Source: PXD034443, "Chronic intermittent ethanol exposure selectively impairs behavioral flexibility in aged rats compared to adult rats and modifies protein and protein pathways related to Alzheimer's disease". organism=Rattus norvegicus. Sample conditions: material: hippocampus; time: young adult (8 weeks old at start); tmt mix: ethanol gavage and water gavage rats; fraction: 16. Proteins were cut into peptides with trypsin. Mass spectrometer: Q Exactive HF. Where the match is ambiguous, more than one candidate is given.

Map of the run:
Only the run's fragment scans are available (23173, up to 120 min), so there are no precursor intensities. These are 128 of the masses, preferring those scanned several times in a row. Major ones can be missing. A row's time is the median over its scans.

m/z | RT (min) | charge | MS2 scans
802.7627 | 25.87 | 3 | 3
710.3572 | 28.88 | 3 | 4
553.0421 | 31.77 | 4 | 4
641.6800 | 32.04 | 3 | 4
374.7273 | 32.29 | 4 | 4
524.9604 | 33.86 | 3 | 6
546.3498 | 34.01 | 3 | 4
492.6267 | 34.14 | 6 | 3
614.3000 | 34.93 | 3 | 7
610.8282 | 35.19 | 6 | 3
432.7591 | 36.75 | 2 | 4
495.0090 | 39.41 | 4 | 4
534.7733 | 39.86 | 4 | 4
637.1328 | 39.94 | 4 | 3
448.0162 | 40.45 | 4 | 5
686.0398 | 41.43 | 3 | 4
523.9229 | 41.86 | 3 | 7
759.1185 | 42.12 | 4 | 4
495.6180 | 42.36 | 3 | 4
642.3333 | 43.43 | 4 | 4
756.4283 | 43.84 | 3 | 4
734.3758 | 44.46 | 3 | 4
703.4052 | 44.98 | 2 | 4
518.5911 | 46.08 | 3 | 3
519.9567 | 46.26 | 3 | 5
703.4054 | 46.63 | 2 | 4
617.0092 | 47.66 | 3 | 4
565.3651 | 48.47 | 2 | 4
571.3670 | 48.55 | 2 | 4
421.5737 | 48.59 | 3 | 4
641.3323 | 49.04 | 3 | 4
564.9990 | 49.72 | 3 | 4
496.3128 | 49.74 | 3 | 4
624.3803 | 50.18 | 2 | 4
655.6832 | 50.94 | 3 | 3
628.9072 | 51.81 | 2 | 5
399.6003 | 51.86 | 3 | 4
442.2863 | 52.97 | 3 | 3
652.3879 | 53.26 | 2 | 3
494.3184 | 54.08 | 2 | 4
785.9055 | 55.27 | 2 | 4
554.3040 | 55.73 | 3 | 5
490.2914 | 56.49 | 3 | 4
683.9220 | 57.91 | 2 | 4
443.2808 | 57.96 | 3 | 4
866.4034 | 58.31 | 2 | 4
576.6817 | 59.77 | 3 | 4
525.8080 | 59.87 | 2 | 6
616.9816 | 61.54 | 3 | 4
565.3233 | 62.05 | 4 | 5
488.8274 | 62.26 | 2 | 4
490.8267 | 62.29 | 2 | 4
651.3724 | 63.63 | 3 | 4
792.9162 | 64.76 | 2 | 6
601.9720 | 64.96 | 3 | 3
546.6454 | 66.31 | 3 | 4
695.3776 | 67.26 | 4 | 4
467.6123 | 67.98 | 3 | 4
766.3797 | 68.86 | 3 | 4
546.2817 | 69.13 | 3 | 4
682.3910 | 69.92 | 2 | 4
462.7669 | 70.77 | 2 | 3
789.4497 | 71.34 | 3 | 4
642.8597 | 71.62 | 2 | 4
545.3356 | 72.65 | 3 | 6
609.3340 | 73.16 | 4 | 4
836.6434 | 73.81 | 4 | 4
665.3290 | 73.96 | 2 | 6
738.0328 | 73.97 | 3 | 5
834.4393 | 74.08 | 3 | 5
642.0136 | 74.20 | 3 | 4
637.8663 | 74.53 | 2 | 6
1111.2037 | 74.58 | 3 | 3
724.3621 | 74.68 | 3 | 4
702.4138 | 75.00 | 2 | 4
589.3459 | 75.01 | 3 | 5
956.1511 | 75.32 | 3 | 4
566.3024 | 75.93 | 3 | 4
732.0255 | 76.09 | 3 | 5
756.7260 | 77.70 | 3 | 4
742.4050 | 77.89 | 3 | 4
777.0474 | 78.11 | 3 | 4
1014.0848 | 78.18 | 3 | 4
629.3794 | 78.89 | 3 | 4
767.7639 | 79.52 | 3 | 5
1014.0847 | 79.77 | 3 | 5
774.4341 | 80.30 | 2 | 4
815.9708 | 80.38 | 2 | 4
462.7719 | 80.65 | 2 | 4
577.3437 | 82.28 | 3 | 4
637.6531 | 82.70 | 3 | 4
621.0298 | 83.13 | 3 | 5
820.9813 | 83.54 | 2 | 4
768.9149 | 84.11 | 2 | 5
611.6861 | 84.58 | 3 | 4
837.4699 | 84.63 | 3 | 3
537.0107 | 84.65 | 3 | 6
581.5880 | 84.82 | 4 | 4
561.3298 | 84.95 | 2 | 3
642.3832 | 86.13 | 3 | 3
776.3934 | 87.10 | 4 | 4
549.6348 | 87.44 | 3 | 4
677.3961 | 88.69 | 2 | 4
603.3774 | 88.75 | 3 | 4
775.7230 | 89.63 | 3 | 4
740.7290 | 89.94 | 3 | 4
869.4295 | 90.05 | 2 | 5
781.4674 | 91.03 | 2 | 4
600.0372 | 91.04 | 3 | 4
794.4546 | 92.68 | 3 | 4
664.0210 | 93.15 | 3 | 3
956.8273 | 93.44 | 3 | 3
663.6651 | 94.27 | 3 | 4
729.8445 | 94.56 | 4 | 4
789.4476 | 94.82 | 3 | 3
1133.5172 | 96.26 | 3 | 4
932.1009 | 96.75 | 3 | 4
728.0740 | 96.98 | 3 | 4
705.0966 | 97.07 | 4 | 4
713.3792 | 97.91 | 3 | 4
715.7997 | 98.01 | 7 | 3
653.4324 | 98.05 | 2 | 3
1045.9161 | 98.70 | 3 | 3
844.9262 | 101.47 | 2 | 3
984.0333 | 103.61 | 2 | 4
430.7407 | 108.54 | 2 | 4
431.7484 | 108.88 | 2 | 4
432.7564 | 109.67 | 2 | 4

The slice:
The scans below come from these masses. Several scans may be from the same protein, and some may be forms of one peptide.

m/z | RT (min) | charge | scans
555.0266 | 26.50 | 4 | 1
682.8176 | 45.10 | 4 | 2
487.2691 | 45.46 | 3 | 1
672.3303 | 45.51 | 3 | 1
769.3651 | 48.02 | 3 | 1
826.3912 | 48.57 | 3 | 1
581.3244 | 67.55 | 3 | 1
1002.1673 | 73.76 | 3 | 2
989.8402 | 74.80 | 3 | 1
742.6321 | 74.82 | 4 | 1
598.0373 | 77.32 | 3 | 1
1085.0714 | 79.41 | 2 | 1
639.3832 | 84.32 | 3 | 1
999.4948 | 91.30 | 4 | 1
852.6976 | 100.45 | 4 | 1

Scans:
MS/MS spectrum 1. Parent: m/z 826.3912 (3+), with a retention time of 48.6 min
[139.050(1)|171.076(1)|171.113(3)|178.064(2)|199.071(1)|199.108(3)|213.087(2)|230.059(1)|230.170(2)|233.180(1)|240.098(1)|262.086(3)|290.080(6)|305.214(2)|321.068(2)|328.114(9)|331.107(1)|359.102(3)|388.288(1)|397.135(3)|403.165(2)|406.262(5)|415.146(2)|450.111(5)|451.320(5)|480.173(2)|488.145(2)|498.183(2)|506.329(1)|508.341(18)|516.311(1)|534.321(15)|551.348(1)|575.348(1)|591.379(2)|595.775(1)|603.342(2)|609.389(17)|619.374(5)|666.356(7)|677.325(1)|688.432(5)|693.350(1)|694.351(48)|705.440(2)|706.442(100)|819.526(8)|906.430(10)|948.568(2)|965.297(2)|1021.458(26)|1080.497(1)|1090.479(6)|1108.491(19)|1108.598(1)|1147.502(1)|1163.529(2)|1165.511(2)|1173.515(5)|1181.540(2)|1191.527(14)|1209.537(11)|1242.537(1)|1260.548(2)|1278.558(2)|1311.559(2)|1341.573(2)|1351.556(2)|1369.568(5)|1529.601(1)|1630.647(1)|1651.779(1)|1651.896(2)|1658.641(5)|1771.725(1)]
Suggested sequence: (tmtpro)-TQC(cam)PDDSTC(cam)C(cam)ELPTGK(tmtpro) (confidence 0.99)
Protein: Progranulin (Grn, P23785)
Marked peaks: 171.113 PT-CO internal | 199.108 PT internal | 213.087 PD internal | 262.086 TC(cam) internal | 290.080 C(cam)E internal | 305.214 tag ion | 321.068 C(cam)C(cam) internal | 328.114 PDD internal | 403.165 C(cam)EL internal | 406.262 b1 | 415.146 PDDS internal | 450.111 C(cam)C(cam)E internal | 451.320 y1 | 488.145 C(cam)PDD internal | 506.329 a2 | 508.341 y2 | 516.311 b2-H2O | 534.321 b2 | 591.379 y3-H2O | 609.389 y3 | 666.356 a3 | 677.325 b3-NH3 | 688.432 y4-H2O | 694.351 b3 | 706.442 y4 | 819.526 y5 | 906.430 b5 | 948.568 y6 | 1021.458 b6 | 1080.497 a7 | 1090.479 b7-H2O | 1108.491 b7 | 1108.598 y7 | 1181.540 a8 | 1191.527 b8-H2O | 1209.537 b8 | 1341.573 a9 | 1351.556 b9-H2O | 1369.568 b9 | 1529.601 b10 | 1630.647 a11 | 1658.641 b11 | 1771.725 b12

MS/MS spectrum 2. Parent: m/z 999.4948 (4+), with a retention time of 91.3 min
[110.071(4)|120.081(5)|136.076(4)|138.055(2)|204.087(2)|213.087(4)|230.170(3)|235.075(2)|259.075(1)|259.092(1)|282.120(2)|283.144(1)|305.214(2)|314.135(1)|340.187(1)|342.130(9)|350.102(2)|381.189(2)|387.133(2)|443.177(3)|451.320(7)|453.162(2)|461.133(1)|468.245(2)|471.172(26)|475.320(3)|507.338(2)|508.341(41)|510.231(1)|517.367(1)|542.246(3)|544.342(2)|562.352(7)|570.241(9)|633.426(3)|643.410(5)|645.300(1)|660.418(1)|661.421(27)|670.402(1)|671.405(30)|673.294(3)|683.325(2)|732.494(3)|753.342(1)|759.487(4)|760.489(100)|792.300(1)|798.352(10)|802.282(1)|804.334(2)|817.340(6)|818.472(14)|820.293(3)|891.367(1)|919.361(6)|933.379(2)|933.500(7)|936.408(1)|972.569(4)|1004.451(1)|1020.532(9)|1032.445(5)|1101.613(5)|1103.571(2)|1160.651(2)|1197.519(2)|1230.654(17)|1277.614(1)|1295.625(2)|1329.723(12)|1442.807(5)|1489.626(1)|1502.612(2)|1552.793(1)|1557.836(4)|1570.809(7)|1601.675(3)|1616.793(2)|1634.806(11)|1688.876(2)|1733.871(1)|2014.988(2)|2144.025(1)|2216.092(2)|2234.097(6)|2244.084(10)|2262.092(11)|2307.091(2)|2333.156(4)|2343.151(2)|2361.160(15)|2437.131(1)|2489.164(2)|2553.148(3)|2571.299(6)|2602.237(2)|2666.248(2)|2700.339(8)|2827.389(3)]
Suggested sequence: (tmtpro)-GLSVVPDEEVIDMYEGSHVPLEQM(ox)SDFYGK(tmtpro) (confidence 0.99)
Protein: 5'-nucleotidase domain containing 3 (Nt5dc3, D3ZAI6)
Marked peaks: 110.071 H immonium | 120.081 F immonium | 136.076 Y immonium | 213.087 PD internal | 235.075 M(ox)S internal | 259.092 EE internal | 282.120 GSH internal | 305.214 tag ion | 340.187 PLE internal | 342.130 PDE internal | 350.102 M(ox)SD internal | 381.189 GSHV internal | 451.320 y1 | 468.245 PLEQ internal | 471.172 PDEE internal | 475.320 b2 | 508.341 y2 | 544.342 b3-H2O | 562.352 b3 | 570.241 PDEEV internal | 633.426 a4 | 643.410 b4-H2O | 661.421 b4 | 671.405 y3 | 683.325 PDEEVI internal | 732.494 a5 | 760.489 b5 | 818.472 y4 | 933.500 y5 | 972.569 b7 | 1020.532 y6 | 1101.613 b8 | 1103.571 y7-CH4SO | 1230.654 b9 | 1277.614 y8-H2O | 1295.625 y8 | 1329.723 b10 | 1442.807 b11 | 1557.836 b12 | 1570.809 y11-CH4SO | 1616.793 y11-H2O | 1634.806 y11 | 1688.876 b13 | 1733.871 y12 | 2014.988 y15 | 2144.025 y16 | 2234.097 a18 | 2244.084 b18-H2O | 2262.092 b18 | 2307.091 y17 | 2333.156 a19 | 2343.151 b19-H2O | 2361.160 b19 | 2489.164 y19-CH4SO | 2553.148 y19 | 2571.299 b21 | 2602.237 y20-CH4SO | 2666.248 y20 | 2700.339 b22

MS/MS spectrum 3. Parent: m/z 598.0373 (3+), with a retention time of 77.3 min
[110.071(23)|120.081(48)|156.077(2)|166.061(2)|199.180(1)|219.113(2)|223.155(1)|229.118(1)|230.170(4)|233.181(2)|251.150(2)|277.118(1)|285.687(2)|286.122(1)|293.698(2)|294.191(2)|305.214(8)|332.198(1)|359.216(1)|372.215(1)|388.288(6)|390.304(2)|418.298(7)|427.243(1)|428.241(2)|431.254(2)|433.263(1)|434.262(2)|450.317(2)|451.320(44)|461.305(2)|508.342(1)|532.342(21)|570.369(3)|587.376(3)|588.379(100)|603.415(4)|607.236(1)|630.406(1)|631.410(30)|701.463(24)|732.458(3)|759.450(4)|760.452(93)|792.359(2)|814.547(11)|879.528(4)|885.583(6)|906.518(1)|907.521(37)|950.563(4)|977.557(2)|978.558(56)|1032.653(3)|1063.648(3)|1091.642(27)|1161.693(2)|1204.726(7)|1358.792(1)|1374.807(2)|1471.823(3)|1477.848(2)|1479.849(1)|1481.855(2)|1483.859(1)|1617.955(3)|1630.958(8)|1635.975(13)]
Suggested sequence: (tmtpro)-LNVEFALIHK(tmtpro) (confidence 0.99)
Protein: Ribose-phosphate pyrophosphokinase 2 (Prps2, P09330)
Marked peaks: 110.071 H immonium | 120.081 F immonium | 219.113 FA internal | 223.155 IH-CO internal | 229.118 VE internal | 251.150 IH internal | 277.118 EF internal | 305.214 tag ion | 332.198 FAL internal | 390.304 a1 | 418.298 b1 | 451.320 y1 | 532.342 b2 | 570.369 y2-H2O | 588.379 y2 | 603.415 a3 | 631.410 b3 | 701.463 y3 | 732.458 a4 | 760.452 b4 | 814.547 y4 | 879.528 a5 | 885.583 y5 | 907.521 b5 | 950.563 a6 | 978.558 b6 | 1032.653 y6 | 1063.648 a7 | 1091.642 b7 | 1161.693 y7 | 1204.726 b8 | 1374.807 y9

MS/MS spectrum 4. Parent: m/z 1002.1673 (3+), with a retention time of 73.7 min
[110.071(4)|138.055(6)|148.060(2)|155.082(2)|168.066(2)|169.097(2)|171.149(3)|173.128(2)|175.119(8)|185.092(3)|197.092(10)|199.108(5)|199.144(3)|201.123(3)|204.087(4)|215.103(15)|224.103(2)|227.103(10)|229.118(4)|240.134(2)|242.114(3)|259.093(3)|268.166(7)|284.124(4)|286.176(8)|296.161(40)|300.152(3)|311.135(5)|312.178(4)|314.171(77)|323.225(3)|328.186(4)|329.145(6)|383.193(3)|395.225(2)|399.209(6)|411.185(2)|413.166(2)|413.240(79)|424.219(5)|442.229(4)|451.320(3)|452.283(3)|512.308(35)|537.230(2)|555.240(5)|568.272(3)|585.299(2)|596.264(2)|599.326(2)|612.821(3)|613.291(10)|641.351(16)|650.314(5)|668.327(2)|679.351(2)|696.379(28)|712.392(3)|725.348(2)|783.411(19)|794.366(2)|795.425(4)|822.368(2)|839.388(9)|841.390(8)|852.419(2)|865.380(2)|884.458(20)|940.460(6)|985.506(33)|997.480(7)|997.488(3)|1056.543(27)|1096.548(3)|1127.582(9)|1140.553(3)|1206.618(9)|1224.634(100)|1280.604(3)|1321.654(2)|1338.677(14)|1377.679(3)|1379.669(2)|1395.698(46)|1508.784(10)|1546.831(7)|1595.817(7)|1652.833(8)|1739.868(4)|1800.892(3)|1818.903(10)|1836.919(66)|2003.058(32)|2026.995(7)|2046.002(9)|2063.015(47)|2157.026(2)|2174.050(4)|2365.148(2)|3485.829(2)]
Suggested sequence: (ac)-ATVVVEATEPEPSGSIGNPAATTSPSLSHR (confidence 0.99)
Protein: Microtubule-associated protein 1B (Map1b, P15205)
Marked peaks: 110.071 H immonium | 169.097 PA internal | 171.149 VV-CO internal | 173.128 TV-CO internal | 175.119 y1 | 185.092 PS internal | 197.092 b2-H2O | 199.108 EP-CO internal | 199.144 VV internal | 201.123 TV internal | 215.103 b2 | 224.103 PSG-H2O internal | 227.103 EP internal | 229.118 VE internal | 240.134 PAA internal | 242.114 PSG internal | 286.176 a3 | 296.161 b3-H2O | 312.178 y2 | 314.171 b3 | 328.186 VVE internal | 329.145 PSGS internal | 395.225 b4-H2O | 399.209 y3 | 411.185 PEPS internal | 413.240 b4 | 442.229 PSGSI internal | 512.308 b5 | 555.240 PEPSGS internal | 599.326 y5 | 612.821 y12++ | 641.351 b6 | 679.351 y6-NH3 | 696.379 y6 | 712.392 b7 | 783.411 y7 | 795.425 b8-H2O | 884.458 y8 | 985.506 y9 | 1056.543 y10 | 1127.582 y11 | 1206.618 y12-H2O | 1224.634 y12 | 1321.654 y13-NH3 | 1338.677 y13 | 1377.679 y14-H2O | 1395.698 y14 | 1508.784 y15 | 1595.817 y16 | 1652.833 y17 | 1739.868 y18 | 1818.903 y19-H2O | 1836.919 y19 | 2046.002 y21-NH3 | 2063.015 y21 | 2174.050 y22-H2O

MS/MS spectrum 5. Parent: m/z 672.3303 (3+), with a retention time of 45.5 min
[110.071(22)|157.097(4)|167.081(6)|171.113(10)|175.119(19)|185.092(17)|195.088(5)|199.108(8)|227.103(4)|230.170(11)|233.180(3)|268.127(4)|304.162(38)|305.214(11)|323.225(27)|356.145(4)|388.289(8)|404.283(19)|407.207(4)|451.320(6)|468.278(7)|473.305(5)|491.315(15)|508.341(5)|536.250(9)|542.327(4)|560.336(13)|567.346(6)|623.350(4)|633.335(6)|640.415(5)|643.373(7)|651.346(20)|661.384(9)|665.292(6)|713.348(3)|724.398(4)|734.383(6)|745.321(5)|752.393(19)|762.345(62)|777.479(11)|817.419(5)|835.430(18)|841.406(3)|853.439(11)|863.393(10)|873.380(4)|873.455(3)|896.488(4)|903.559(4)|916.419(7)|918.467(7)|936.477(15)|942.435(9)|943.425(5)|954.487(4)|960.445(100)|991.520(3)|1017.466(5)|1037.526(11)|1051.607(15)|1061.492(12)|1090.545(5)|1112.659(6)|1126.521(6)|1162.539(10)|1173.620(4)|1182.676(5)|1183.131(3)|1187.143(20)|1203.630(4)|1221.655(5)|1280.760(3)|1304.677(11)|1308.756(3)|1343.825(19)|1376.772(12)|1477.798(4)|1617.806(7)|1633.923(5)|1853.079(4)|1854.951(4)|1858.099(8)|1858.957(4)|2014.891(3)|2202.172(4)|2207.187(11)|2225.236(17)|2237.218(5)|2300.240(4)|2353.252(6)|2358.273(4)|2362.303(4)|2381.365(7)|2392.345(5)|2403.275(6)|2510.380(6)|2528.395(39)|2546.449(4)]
Suggested sequence: (tmtpro)-VSC(cam)TTTTPTPEEMTR (confidence 0.99)
Protein: TGF-beta activated kinase 1 (MAP3K7) binding protein 3 (Tab3, A0A8I6ABN5)
Marked peaks: 171.113 TP-CO internal | 175.119 y1 | 199.108 TP internal | 227.103 PE internal | 305.214 tag ion | 356.145 PEE internal | 404.283 b1 | 407.207 y3 | 473.305 b2-H2O | 491.315 b2 | 536.250 y4 | 623.350 a3 | 633.335 b3-H2O | 651.346 b3 | 665.292 y5 | 724.398 a4 | 734.383 b4-H2O | 745.321 y6-NH3 | 752.393 b4 | 762.345 y6 | 835.430 b5-H2O | 853.439 b5 | 863.393 y7 | 936.477 b6-H2O | 942.435 y8-H2O | 943.425 y8-NH3 | 954.487 b6 | 960.445 y8 | 1037.526 b7-H2O | 1061.492 y9 | 1162.539 y10

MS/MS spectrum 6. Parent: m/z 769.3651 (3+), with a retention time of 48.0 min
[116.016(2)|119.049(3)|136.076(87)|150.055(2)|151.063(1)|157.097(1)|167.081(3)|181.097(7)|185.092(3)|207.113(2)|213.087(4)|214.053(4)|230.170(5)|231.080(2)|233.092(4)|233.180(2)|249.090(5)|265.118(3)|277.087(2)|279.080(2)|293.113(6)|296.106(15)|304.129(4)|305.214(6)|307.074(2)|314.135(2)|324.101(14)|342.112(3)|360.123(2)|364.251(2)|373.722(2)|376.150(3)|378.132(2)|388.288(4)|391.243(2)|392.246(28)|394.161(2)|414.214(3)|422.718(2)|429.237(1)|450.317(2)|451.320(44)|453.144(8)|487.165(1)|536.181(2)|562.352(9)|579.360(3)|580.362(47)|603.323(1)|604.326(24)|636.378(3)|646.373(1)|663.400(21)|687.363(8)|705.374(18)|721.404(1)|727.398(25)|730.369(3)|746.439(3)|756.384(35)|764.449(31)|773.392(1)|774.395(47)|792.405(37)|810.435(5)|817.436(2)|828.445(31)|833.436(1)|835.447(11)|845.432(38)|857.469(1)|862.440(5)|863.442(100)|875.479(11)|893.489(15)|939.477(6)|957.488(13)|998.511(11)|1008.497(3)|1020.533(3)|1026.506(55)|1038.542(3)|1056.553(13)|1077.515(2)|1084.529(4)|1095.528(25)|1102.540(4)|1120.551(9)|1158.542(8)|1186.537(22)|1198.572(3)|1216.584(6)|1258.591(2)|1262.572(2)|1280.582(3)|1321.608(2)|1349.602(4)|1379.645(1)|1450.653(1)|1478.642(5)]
Suggested sequence: (tmtpro)-SPDTSAYC(cam)YETM(ox)EK(tmtpro) (confidence 0.99)
Protein: Microtubule-associated protein 1B (Map1b, P15205)
Marked peaks: 136.076 Y immonium | 185.092 PD-CO internal | 213.087 PD internal | 231.080 TM(ox)-H2O internal | 249.090 TM(ox) internal | 265.118 YE-CO internal | 277.087 M(ox)E internal | 293.113 YE internal | 296.106 YC(cam)-CO internal | 305.214 tag ion | 314.135 PDT internal | 324.101 YC(cam) internal | 360.123 ETM(ox)-H2O internal | 364.251 a1 | 376.150 YET-H2O internal | 378.132 ETM(ox) internal | 392.246 b1 | 394.161 YET internal | 451.320 y1 | 453.144 C(cam)YE internal | 487.165 YC(cam)Y internal | 562.352 y2-H2O | 580.362 y2 | 604.326 b3 | 663.400 y3-CH4SO | 687.363 b4-H2O | 705.374 b4 | 727.398 y3 | 764.449 y4-CH4SO | 774.395 b5-H2O | 792.405 b5 | 810.435 y4-H2O | 828.445 y4 | 835.447 a6 | 845.432 b6-H2O | 863.442 b6 | 893.489 y5-CH4SO | 939.477 y5-H2O | 957.488 y5 | 998.511 a7 | 1008.497 b7-H2O | 1026.506 b7 | 1056.553 y6-CH4SO | 1102.540 y6-H2O | 1120.551 y6 | 1158.542 a8 | 1186.537 b8 | 1216.584 y7-CH4SO | 1262.572 y7-H2O | 1280.582 y7 | 1321.608 a9 | 1349.602 b9 | 1379.645 y8-CH4SO | 1450.653 a10 | 1478.642 b10

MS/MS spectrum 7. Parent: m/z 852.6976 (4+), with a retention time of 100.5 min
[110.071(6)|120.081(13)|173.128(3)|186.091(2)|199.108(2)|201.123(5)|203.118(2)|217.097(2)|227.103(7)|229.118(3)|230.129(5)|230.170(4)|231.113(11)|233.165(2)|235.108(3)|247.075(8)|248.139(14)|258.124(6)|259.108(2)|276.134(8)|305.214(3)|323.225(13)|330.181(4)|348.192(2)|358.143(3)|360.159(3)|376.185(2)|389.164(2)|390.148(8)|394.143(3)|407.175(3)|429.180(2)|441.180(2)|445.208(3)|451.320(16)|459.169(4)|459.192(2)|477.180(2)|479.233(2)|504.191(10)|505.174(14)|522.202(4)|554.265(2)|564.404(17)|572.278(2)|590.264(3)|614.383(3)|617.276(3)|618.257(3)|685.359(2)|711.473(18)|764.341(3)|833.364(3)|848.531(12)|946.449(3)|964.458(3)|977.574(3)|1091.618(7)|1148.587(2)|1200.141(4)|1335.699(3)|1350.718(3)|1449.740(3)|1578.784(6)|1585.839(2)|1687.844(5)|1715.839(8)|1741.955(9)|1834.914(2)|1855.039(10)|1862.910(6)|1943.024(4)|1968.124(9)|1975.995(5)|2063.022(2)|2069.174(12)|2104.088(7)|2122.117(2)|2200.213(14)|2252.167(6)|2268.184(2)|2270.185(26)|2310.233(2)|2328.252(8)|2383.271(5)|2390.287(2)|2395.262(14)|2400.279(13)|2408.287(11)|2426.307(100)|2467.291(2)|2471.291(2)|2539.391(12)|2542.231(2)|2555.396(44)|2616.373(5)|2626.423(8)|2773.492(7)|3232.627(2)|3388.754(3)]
Suggested sequence: (tmtpro)-QFMDIFSLPEMTLLSC(cam)VNEHFLK(tmtpro) (confidence 0.90)
Protein: 5'-nucleotidase domain containing 3 (Nt5dc3, D3ZAI6)
Marked peaks: 110.071 H immonium | 120.081 F immonium | 305.214 tag ion | 451.320 y1 | 564.404 y2 | 711.473 y3 | 848.531 y4 | 977.574 y5 | 1091.618 y6 | 1350.718 y8 | 2104.088 y15-H2O | 2122.117 y15 | 2542.231 b19-H2O

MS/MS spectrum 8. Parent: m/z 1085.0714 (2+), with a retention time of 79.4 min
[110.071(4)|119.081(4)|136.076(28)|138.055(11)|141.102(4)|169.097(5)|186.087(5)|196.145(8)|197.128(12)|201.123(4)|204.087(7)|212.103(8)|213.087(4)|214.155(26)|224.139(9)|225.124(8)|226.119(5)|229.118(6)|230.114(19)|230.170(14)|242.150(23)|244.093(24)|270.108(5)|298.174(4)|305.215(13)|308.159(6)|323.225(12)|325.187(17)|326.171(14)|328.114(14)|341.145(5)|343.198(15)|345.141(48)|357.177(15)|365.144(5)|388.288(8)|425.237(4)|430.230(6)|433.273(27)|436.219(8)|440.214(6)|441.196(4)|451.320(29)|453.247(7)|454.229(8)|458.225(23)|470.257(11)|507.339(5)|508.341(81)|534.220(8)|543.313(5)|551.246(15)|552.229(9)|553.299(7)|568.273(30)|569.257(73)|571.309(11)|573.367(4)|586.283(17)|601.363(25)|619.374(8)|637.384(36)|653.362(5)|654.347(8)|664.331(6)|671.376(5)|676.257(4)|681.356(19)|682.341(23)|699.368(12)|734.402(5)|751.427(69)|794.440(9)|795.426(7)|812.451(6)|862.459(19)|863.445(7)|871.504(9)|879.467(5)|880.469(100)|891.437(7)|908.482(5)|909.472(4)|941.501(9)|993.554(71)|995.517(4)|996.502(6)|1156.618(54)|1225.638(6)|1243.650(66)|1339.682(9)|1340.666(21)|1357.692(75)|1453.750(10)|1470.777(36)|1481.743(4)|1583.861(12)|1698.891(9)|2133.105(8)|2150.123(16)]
Suggested sequence: QLTQDLLNSYIENEGK(tmtpro) (confidence 0.99)
Protein: Heat shock 70 kDa protein 4L (Hspa4l, F7F2F3)
Marked peaks: 136.076 Y immonium | 201.123 DL-CO internal | 212.103 TQ-H2O internal | 214.155 a2 | 224.139 b2-H2O | 225.124 b2-NH3 | 229.118 DL internal | 230.114 TQ internal | 242.150 b2 | 244.093 QD internal | 305.215 tag ion | 325.187 b3-H2O | 326.171 b3-NH3 | 343.198 b3 | 345.141 TQD internal | 357.177 QDL internal | 365.144 NSY internal | 451.320 y1 | 453.247 b4-H2O | 454.229 b4-NH3 | 458.225 LTQD internal | 470.257 QDLL internal | 508.341 y2 | 568.273 b5-H2O | 569.257 b5-NH3 | 586.283 b5 | 619.374 y3-H2O | 637.384 y3 | 671.376 a6 | 681.356 b6-H2O | 682.341 b6-NH3 | 699.368 b6 | 734.402 y4-NH3 | 751.427 y4 | 794.440 b7-H2O | 795.426 b7-NH3 | 812.451 b7 | 862.459 y5-H2O | 863.445 y5-NH3 | 880.469 y5 | 908.482 b8-H2O | 909.472 b8-NH3 | 993.554 y6 | 995.517 b9-H2O | 996.502 b9-NH3 | 1156.618 y7 | 1225.638 y8-H2O | 1243.650 y8 | 1339.682 y9-H2O | 1340.666 y9-NH3 | 1357.692 y9 | 1453.750 y10-NH3 | 1470.777 y10 | 1583.861 y11 | 1698.891 y12

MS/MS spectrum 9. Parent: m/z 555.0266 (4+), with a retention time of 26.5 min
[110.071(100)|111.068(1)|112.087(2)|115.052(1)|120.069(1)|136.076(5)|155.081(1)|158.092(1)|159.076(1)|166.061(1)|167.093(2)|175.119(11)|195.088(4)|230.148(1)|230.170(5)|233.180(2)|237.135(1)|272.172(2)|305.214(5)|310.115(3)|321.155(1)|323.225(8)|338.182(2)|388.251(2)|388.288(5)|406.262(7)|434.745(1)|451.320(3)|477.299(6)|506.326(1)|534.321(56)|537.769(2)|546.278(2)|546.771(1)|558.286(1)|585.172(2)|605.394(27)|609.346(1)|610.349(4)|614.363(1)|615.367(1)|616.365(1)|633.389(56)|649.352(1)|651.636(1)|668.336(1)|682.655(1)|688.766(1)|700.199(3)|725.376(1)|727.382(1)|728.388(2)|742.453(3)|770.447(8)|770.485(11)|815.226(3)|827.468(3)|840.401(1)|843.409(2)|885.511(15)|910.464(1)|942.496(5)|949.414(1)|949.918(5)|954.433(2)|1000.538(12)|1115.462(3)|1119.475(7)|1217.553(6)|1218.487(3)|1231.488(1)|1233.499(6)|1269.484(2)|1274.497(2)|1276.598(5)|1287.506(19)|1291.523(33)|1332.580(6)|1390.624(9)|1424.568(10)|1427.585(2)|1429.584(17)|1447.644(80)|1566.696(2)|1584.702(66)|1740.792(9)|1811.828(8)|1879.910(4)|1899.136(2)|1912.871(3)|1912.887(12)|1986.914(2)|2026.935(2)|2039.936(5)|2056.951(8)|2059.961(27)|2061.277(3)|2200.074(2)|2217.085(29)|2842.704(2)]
Suggested sequence: (tmtpro)-TAGVHGDC(cam)DDDK(tmtpro)YR (confidence 0.99)
Protein: Zinc finger protein-like 1 (Zfpl1, A6HZD4)
Marked peaks: 110.071 H immonium | 112.087 R-NH3 immonium | 136.076 Y immonium | 158.092 y1-NH3 | 167.093 HG-CO internal | 175.119 y1 | 195.088 HG internal | 237.135 VH internal | 305.214 tag ion | 310.115 HGD internal | 321.155 y2-NH3 | 338.182 y2 | 406.262 b1 | 434.745 y4-NH3++ | 477.299 b2 | 506.326 a3 | 534.321 b3 | 558.286 y6++ | 605.394 a4 | 633.389 b4 | 742.453 a5 | 770.447 b5 | 770.485 y3 | 827.468 b6 | 885.511 y4 | 942.496 b7 | 1000.538 y5 | 1217.553 b9 | 1332.580 b10 | 1390.624 y8 | 1429.584 b11-H2O | 1447.644 y9 | 1566.696 y10-H2O | 1584.702 y10 | 1740.792 y12 | 1811.828 y13 | 1879.910 b12 | 2217.085 precursor

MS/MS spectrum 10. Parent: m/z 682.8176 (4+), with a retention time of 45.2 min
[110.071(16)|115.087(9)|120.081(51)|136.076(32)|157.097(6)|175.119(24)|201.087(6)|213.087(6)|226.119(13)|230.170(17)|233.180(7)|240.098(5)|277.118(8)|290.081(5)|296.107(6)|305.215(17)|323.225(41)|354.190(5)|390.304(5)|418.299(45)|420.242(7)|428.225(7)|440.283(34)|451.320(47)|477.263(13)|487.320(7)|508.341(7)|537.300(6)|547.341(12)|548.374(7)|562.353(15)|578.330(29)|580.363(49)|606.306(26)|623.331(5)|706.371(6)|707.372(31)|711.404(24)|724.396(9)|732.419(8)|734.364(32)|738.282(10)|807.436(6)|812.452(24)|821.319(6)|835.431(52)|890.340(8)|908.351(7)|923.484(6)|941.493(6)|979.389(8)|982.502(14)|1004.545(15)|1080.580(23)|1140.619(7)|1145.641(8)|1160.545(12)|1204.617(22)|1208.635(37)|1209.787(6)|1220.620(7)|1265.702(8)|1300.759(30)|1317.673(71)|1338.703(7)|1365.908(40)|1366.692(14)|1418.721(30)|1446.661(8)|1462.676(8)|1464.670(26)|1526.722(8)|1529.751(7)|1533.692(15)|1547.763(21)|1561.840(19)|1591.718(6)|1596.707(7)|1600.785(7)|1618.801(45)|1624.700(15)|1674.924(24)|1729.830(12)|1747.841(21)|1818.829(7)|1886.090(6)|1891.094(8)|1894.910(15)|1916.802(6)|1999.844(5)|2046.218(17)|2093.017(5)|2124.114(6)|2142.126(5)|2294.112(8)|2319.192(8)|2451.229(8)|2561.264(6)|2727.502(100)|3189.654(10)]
Suggested sequence: (tmtpro)-TTRS(ph)PDTSAYC(cam)YETMEK(tmtpro) (confidence 0.45) / (tmtpro)-TTRSPDTS(ph)AYC(cam)YETMEK(tmtpro) (confidence 0.30) / (tmtpro)-TTRSPDT(ph)SAYC(cam)YETMEK(tmtpro) (confidence 0.10) / (tmtpro)-TT(ph)RSPDTSAYC(cam)YETMEK(tmtpro) (confidence 0.10)
The site of the modification is ambiguous.
Protein: Microtubule-associated protein 1B (Map1b, P15205)
Marked peaks for the leading candidate: 136.076 Y immonium | 305.215 tag ion | 451.320 y1 | 562.353 y2-H2O | 580.363 y2 | 711.404 y3 | 812.452 y4 | 923.484 y5-H2O | 941.493 y5 | 1366.692 b10-H3PO4 | 1446.661 b10-H2O | 1464.670 b10 | 1526.722 b11-H3PO4 | 1596.707 a11 | 1624.700 b11 | 1818.829 b13-H3PO4 | 1916.802 b13 | 1999.844 b14-H2O

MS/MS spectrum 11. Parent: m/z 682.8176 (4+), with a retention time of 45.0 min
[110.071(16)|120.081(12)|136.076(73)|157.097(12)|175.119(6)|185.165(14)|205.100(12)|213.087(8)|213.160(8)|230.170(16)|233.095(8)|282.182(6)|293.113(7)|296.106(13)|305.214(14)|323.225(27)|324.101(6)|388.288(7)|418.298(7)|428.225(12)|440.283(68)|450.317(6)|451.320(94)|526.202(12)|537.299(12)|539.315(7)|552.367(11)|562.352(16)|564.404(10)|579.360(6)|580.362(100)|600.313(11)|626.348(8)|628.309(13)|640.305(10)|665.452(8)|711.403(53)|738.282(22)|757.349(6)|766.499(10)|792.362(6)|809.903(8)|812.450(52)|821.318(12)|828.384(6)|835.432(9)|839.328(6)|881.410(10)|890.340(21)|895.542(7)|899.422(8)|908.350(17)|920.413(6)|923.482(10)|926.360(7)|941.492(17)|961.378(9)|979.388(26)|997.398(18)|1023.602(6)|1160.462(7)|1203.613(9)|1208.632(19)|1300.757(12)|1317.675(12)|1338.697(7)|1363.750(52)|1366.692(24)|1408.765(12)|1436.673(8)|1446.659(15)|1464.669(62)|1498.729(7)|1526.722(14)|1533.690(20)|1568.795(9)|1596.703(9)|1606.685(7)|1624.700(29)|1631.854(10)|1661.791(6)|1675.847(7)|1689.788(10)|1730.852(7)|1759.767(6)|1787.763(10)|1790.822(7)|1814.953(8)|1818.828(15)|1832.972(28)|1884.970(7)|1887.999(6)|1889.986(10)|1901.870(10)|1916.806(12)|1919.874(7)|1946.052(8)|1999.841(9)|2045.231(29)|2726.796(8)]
Suggested sequence: (tmtpro)-TTRS(ph)PDTSAYC(cam)YETMEK(tmtpro) (confidence 0.45) / (tmtpro)-TTRSPDTS(ph)AYC(cam)YETMEK(tmtpro) (confidence 0.30) / (tmtpro)-TTRSPDT(ph)SAYC(cam)YETMEK(tmtpro) (confidence 0.10) / (tmtpro)-TT(ph)RSPDTSAYC(cam)YETMEK(tmtpro) (confidence 0.10)
The site of the modification is ambiguous.
Protein: Microtubule-associated protein 1B (Map1b, P15205)
Marked peaks for the leading candidate: 136.076 Y immonium | 205.100 TM-CO internal | 213.087 PD internal | 233.095 TM internal | 293.113 YE internal | 296.106 YC(cam)-CO internal | 305.214 tag ion | 324.101 YC(cam) internal | 451.320 y1 | 562.352 y2-H2O | 580.362 y2 | 711.403 y3 | 812.450 y4 | 923.482 y5-H2O | 941.492 y5 | 1366.692 b10-H3PO4 | 1436.673 a10 | 1446.659 b10-H2O | 1464.669 b10 | 1526.722 b11-H3PO4 | 1596.703 a11 | 1606.685 b11-H2O | 1624.700 b11 | 1689.788 b12-H3PO4 | 1759.767 a12 | 1787.763 b12 | 1818.828 b13-H3PO4 | 1916.806 b13 | 1919.874 b14-H3PO4 | 1999.841 b14-H2O

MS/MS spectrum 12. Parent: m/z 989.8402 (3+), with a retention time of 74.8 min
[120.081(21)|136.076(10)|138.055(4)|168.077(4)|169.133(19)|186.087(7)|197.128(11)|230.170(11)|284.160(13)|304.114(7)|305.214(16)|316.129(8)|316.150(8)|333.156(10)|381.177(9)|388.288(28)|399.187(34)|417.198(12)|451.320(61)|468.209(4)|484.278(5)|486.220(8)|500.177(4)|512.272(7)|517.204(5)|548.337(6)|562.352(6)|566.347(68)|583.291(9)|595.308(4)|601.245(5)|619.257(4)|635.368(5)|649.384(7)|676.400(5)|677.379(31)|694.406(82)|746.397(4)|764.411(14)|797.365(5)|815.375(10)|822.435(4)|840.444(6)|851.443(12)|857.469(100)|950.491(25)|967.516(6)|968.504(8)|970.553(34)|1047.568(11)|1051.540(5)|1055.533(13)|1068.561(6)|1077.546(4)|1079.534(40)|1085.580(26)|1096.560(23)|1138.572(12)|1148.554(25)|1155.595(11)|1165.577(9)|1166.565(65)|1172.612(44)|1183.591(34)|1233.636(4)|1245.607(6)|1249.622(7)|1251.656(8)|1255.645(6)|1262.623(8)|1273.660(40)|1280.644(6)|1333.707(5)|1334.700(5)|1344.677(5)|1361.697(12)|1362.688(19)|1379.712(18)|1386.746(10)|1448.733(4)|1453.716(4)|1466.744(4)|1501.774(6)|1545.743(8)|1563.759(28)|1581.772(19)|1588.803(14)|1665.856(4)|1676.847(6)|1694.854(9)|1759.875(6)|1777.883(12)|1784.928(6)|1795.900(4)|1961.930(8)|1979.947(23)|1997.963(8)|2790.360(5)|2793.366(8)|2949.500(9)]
Suggested sequence: QGFSDK(tmtpro)ESPVSDLTSDLYQDK(tmtpro) (confidence 0.99)
Protein: Microtubule-associated protein 1B (Map1b, P15205)
Marked peaks: 120.081 F immonium | 136.076 Y immonium | 168.077 b2-H2O | 169.133 PV-CO internal | 186.087 b2 | 197.128 PV internal | 284.160 SPV internal | 304.114 TSD internal | 305.214 tag ion | 316.129 b3-NH3 | 316.150 SDL internal | 333.156 b3 | 399.187 PVSD internal | 417.198 SDLT internal | 451.320 y1 | 512.272 PVSDL internal | 517.204 b5-H2O | 548.337 y2-H2O | 562.352 K(tmtpro)E internal | 566.347 y2 | 583.291 b8-H2O++ | 635.368 SDK(tmtpro) internal | 649.384 K(tmtpro)ES internal | 676.400 y3-H2O | 677.379 y3-NH3 | 694.406 y3 | 764.411 SDK(tmtpro)E internal | 840.444 y4-NH3 | 857.469 y4 | 950.491 b6-NH3 | 967.516 b6 | 970.553 y5 | 1068.561 y6-NH3 | 1079.534 b7-NH3 | 1085.580 y6 | 1096.560 b7 | 1155.595 y7-NH3 | 1165.577 b8-H2O | 1166.565 b8-NH3 | 1172.612 y7 | 1183.591 b8 | 1255.645 y8-H2O | 1262.623 b9-H2O | 1273.660 y8 | 1280.644 b9 | 1361.697 b10-H2O | 1362.688 b10-NH3 | 1379.712 b10 | 1386.746 y9 | 1448.733 b11-H2O | 1466.744 b11 | 1501.774 y10 | 1563.759 b12-H2O | 1581.772 b12 | 1588.803 y11 | 1676.847 b13-H2O | 1694.854 b13 | 1777.883 b14-H2O | 1784.928 y13 | 1795.900 b14 | 1979.947 b16-H2O | 1997.963 b16

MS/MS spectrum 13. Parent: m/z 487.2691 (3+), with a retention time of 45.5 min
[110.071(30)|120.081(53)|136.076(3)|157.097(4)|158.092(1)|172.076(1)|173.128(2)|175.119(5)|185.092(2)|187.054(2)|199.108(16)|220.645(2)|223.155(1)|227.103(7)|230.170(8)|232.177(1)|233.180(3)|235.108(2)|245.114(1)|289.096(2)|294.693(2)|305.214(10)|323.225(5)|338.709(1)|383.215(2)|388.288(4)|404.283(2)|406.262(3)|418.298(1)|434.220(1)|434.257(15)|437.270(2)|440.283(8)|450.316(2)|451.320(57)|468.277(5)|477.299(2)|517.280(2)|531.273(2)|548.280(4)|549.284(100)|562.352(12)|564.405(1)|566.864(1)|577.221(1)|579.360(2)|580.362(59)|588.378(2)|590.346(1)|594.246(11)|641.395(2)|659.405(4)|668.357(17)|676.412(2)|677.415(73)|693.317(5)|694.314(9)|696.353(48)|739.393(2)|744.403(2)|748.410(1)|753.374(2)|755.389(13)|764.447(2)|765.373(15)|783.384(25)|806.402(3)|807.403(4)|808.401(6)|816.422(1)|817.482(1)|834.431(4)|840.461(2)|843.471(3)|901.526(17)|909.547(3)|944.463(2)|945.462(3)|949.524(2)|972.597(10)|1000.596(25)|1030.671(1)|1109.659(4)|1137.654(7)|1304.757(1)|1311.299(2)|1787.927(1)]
Suggested sequence: (tmtpro)-EDFSPEK(tmtpro) (confidence 0.99)
Protein: Microtubule-associated protein 1B (Map1b, P15205)
Marked peaks: 120.081 F immonium | 157.097 SP-CO internal | 185.092 SP internal | 199.108 PE-CO internal | 227.103 PE internal | 235.108 FS internal | 305.214 tag ion | 406.262 a1 | 434.257 b1 | 451.320 y1 | 531.273 b2-H2O | 549.284 b2 | 562.352 y2-H2O | 580.362 y2 | 659.405 y3-H2O | 668.357 a3 | 677.415 y3 | 696.353 b3 | 755.389 a4 | 764.447 y4 | 765.373 b4-H2O | 783.384 b4

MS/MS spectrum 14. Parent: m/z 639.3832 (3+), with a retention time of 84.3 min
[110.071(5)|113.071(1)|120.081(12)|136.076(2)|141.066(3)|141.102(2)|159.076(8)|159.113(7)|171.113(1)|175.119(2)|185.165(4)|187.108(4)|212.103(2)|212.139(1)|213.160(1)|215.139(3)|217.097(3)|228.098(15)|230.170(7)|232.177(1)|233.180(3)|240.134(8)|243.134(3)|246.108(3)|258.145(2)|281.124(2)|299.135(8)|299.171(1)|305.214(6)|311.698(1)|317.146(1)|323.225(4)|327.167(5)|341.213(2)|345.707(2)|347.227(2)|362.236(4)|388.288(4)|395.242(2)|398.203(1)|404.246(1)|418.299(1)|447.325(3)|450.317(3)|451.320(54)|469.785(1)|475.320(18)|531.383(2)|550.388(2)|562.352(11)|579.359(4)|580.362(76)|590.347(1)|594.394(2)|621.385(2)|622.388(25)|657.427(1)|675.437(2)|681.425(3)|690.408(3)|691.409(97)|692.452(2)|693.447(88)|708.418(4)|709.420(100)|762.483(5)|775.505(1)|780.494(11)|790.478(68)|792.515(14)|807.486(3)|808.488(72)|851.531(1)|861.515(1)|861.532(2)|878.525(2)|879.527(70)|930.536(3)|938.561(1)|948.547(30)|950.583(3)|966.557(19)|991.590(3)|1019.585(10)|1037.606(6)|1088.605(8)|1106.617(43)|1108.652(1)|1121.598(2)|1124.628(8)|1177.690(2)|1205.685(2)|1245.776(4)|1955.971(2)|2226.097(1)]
Suggested sequence: (tmtpro)-GIFSVASASVIEK(tmtpro) (confidence 0.99)
Protein: Heat shock 70 kDa protein 4L (Hspa4l, F7F2F3)
Marked peaks: 120.081 F immonium | 141.066 AS-H2O internal | 159.076 AS internal | 159.113 SV-CO internal | 171.113 VA internal | 185.165 VI-CO internal | 187.108 SV internal | 213.160 VI internal | 215.139 IE-CO internal | 228.098 SAS-H2O internal | 240.134 SVA-H2O internal | 243.134 IE internal | 246.108 SAS internal | 258.145 SVA internal | 305.214 tag ion | 317.146 ASAS internal | 347.227 y3++ | 362.236 b1 | 447.325 a2 | 451.320 y1 | 475.320 b2 | 562.352 y2-H2O | 580.362 y2 | 594.394 a3 | 622.388 b3 | 675.437 y3-H2O | 681.425 a4 | 691.409 b4-H2O | 693.447 y3 | 709.420 b4 | 780.494 a5 | 790.478 b5-H2O | 792.515 y4 | 808.488 b5 | 851.531 a6 | 861.515 b6-H2O | 861.532 y5-H2O | 879.527 b6 | 938.561 a7 | 948.547 b7-H2O | 950.583 y6 | 966.557 b7 | 1019.585 b8-H2O | 1106.617 b9-H2O | 1108.652 y8 | 1124.628 b9 | 1205.685 b10-H2O

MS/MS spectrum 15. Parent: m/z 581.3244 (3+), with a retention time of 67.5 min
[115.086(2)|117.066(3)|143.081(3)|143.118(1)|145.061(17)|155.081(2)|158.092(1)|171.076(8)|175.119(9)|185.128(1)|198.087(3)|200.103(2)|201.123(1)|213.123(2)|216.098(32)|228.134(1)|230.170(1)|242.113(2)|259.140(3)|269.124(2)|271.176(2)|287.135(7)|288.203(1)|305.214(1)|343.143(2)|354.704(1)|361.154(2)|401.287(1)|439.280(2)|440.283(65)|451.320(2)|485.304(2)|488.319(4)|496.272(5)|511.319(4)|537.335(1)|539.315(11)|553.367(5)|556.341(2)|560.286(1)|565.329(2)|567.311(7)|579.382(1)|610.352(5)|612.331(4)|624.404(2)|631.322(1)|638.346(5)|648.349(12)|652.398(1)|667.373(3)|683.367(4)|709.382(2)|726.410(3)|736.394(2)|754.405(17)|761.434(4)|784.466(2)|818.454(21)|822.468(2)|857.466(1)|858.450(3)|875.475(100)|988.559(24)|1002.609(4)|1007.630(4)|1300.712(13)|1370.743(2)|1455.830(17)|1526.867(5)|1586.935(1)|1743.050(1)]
Suggested sequence: (tmtpro)-SGAAYIGGIC(cam)SLLR (confidence 0.98)
Protein: ADAM metallopeptidase domain 22 (Adam22, A0A8I5Y6E8)
Marked peaks: 115.086 AA-CO internal | 143.081 AA internal | 158.092 y1-NH3 | 175.119 y1 | 200.103 GAA internal | 201.123 SL internal | 228.134 IGG internal | 271.176 y2-NH3 | 288.203 y2 | 305.214 tag ion | 343.143 IC(cam)S-H2O internal | 361.154 IC(cam)S internal | 401.287 y3 | 488.319 y4 | 567.311 y10-H2O++ | 631.322 y5-NH3 | 638.346 y12-H2O++ | 648.349 y5 | 726.410 a5 | 736.394 b5-H2O | 754.405 b5 | 761.434 y6 | 818.454 y7 | 857.466 y8-H2O | 858.450 y8-NH3 | 875.475 y8 | 988.559 y9

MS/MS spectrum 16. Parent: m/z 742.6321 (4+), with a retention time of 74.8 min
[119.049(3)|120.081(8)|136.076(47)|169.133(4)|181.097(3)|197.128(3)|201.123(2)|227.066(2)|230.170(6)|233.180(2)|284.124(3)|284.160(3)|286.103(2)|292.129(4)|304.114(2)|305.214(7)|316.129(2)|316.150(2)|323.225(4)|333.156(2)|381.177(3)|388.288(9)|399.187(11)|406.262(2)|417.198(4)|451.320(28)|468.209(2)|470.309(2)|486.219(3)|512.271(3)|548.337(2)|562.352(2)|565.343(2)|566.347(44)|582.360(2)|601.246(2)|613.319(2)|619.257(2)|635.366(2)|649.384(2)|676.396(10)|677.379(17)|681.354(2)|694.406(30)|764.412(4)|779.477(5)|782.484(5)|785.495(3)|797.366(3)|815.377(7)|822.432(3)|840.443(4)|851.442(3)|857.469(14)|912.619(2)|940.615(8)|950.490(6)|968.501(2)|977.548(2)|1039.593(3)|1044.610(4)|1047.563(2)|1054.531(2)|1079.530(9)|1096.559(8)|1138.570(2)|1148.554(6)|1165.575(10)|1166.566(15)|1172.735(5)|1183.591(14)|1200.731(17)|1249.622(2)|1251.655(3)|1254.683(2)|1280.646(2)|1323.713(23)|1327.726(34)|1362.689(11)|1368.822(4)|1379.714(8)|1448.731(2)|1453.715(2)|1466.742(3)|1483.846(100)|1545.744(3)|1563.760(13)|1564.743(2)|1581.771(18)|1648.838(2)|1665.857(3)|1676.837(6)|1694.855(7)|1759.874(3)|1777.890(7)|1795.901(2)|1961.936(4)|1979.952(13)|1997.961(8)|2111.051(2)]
The same neutral mass as scan 12, in a different charge state and at about the same time. Recurring here: that scan's b12, b13, b14, b16, y1, y2, y3 and y4.
Suggested sequence: QGFSDK(tmtpro)ESPVSDLTSDLYQDK(tmtpro) (confidence 0.99)
Protein: Microtubule-associated protein 1B (Map1b, P15205)
Marked peaks: 120.081 F immonium | 136.076 Y immonium | 169.133 PV-CO internal | 197.128 PV internal | 284.160 SPV internal | 286.103 TSD-H2O internal | 292.129 YQ internal | 304.114 TSD internal | 305.214 tag ion | 316.129 b3-NH3 | 316.150 SDL internal | 333.156 b3 | 399.187 PVSD internal | 417.198 SDLT internal | 451.320 y1 | 512.271 PVSDL internal | 548.337 y2-H2O | 562.352 K(tmtpro)E internal | 566.347 y2 | 613.319 PVSDLT internal | 635.366 SDK(tmtpro) internal | 649.384 K(tmtpro)ES internal | 676.396 y3-H2O | 677.379 y3-NH3 | 681.354 b10-H2O++ | 694.406 y3 | 764.412 SDK(tmtpro)E internal | 840.443 y4-NH3 | 857.469 y4 | 950.490 b6-NH3 | 1079.530 b7-NH3 | 1096.559 b7 | 1165.575 b8-H2O | 1166.566 b8-NH3 | 1183.591 b8 | 1280.646 b9 | 1362.689 b10-NH3 | 1379.714 b10 | 1448.731 b11-H2O | 1466.742 b11 | 1563.760 b12-H2O | 1564.743 b12-NH3 | 1581.771 b12 | 1676.837 b13-H2O | 1694.855 b13 | 1777.890 b14-H2O | 1795.901 b14 | 1979.952 b16-H2O | 1997.961 b16 | 2111.051 b17

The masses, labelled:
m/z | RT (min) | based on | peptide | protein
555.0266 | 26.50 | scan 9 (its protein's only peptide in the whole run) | (tmtpro)-TAGVHGDC(cam)DDDK(tmtpro)YR | Zfpl1 (rests on one peptide)
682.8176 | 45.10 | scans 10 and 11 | (tmtpro)-TTRS(ph)PDTSAYC(cam)YETMEK(tmtpro) (site uncertain) | Map1b
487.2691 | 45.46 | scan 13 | (tmtpro)-EDFSPEK(tmtpro) | Map1b
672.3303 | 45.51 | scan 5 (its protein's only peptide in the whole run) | (tmtpro)-VSC(cam)TTTTPTPEEMTR | Tab3 (rests on one peptide)
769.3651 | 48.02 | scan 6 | (tmtpro)-SPDTSAYC(cam)YETM(ox)EK(tmtpro) | Map1b
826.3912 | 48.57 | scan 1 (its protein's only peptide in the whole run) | (tmtpro)-TQC(cam)PDDSTC(cam)C(cam)ELPTGK(tmtpro) | Grn (rests on one peptide)
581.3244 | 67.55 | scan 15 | (tmtpro)-SGAAYIGGIC(cam)SLLR | Adam22
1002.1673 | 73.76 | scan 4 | (ac)-ATVVVEATEPEPSGSIGNPAATTSPSLSHR | Map1b
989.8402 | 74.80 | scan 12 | QGFSDK(tmtpro)ESPVSDLTSDLYQDK(tmtpro) | Map1b
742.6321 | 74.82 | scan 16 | QGFSDK(tmtpro)ESPVSDLTSDLYQDK(tmtpro) | Map1b
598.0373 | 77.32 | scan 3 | (tmtpro)-LNVEFALIHK(tmtpro) | Prps2
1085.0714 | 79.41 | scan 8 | QLTQDLLNSYIENEGK(tmtpro) | Hspa4l
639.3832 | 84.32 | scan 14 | (tmtpro)-GIFSVASASVIEK(tmtpro) | Hspa4l
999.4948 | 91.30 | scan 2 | (tmtpro)-GLSVVPDEEVIDMYEGSHVPLEQM(ox)SDFYGK(tmtpro) | Nt5dc3
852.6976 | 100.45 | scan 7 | (tmtpro)-QFMDIFSLPEMTLLSC(cam)VNEHFLK(tmtpro) | Nt5dc3

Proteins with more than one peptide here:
- Scans 2 and 7: 2 peptides of 5'-nucleotidase domain containing 3 (Nt5dc3, D3ZAI6). These scans cover residues 174-203 and 212-234 of its 546 residues.
- Scans 4, 6, 10, 11, 12, 13 and 16: 5 peptides of Microtubule-associated protein 1B (Map1b, P15205). These scans cover residues 2-31, 1429-1449, 1462-1468 and 2024-2040 of its 2461 residues.
- Scans 8 and 14: 2 peptides of Heat shock 70 kDa protein 4L (Hspa4l, F7F2F3). These scans cover residues 667-679 and 770-785 of its 1017 residues.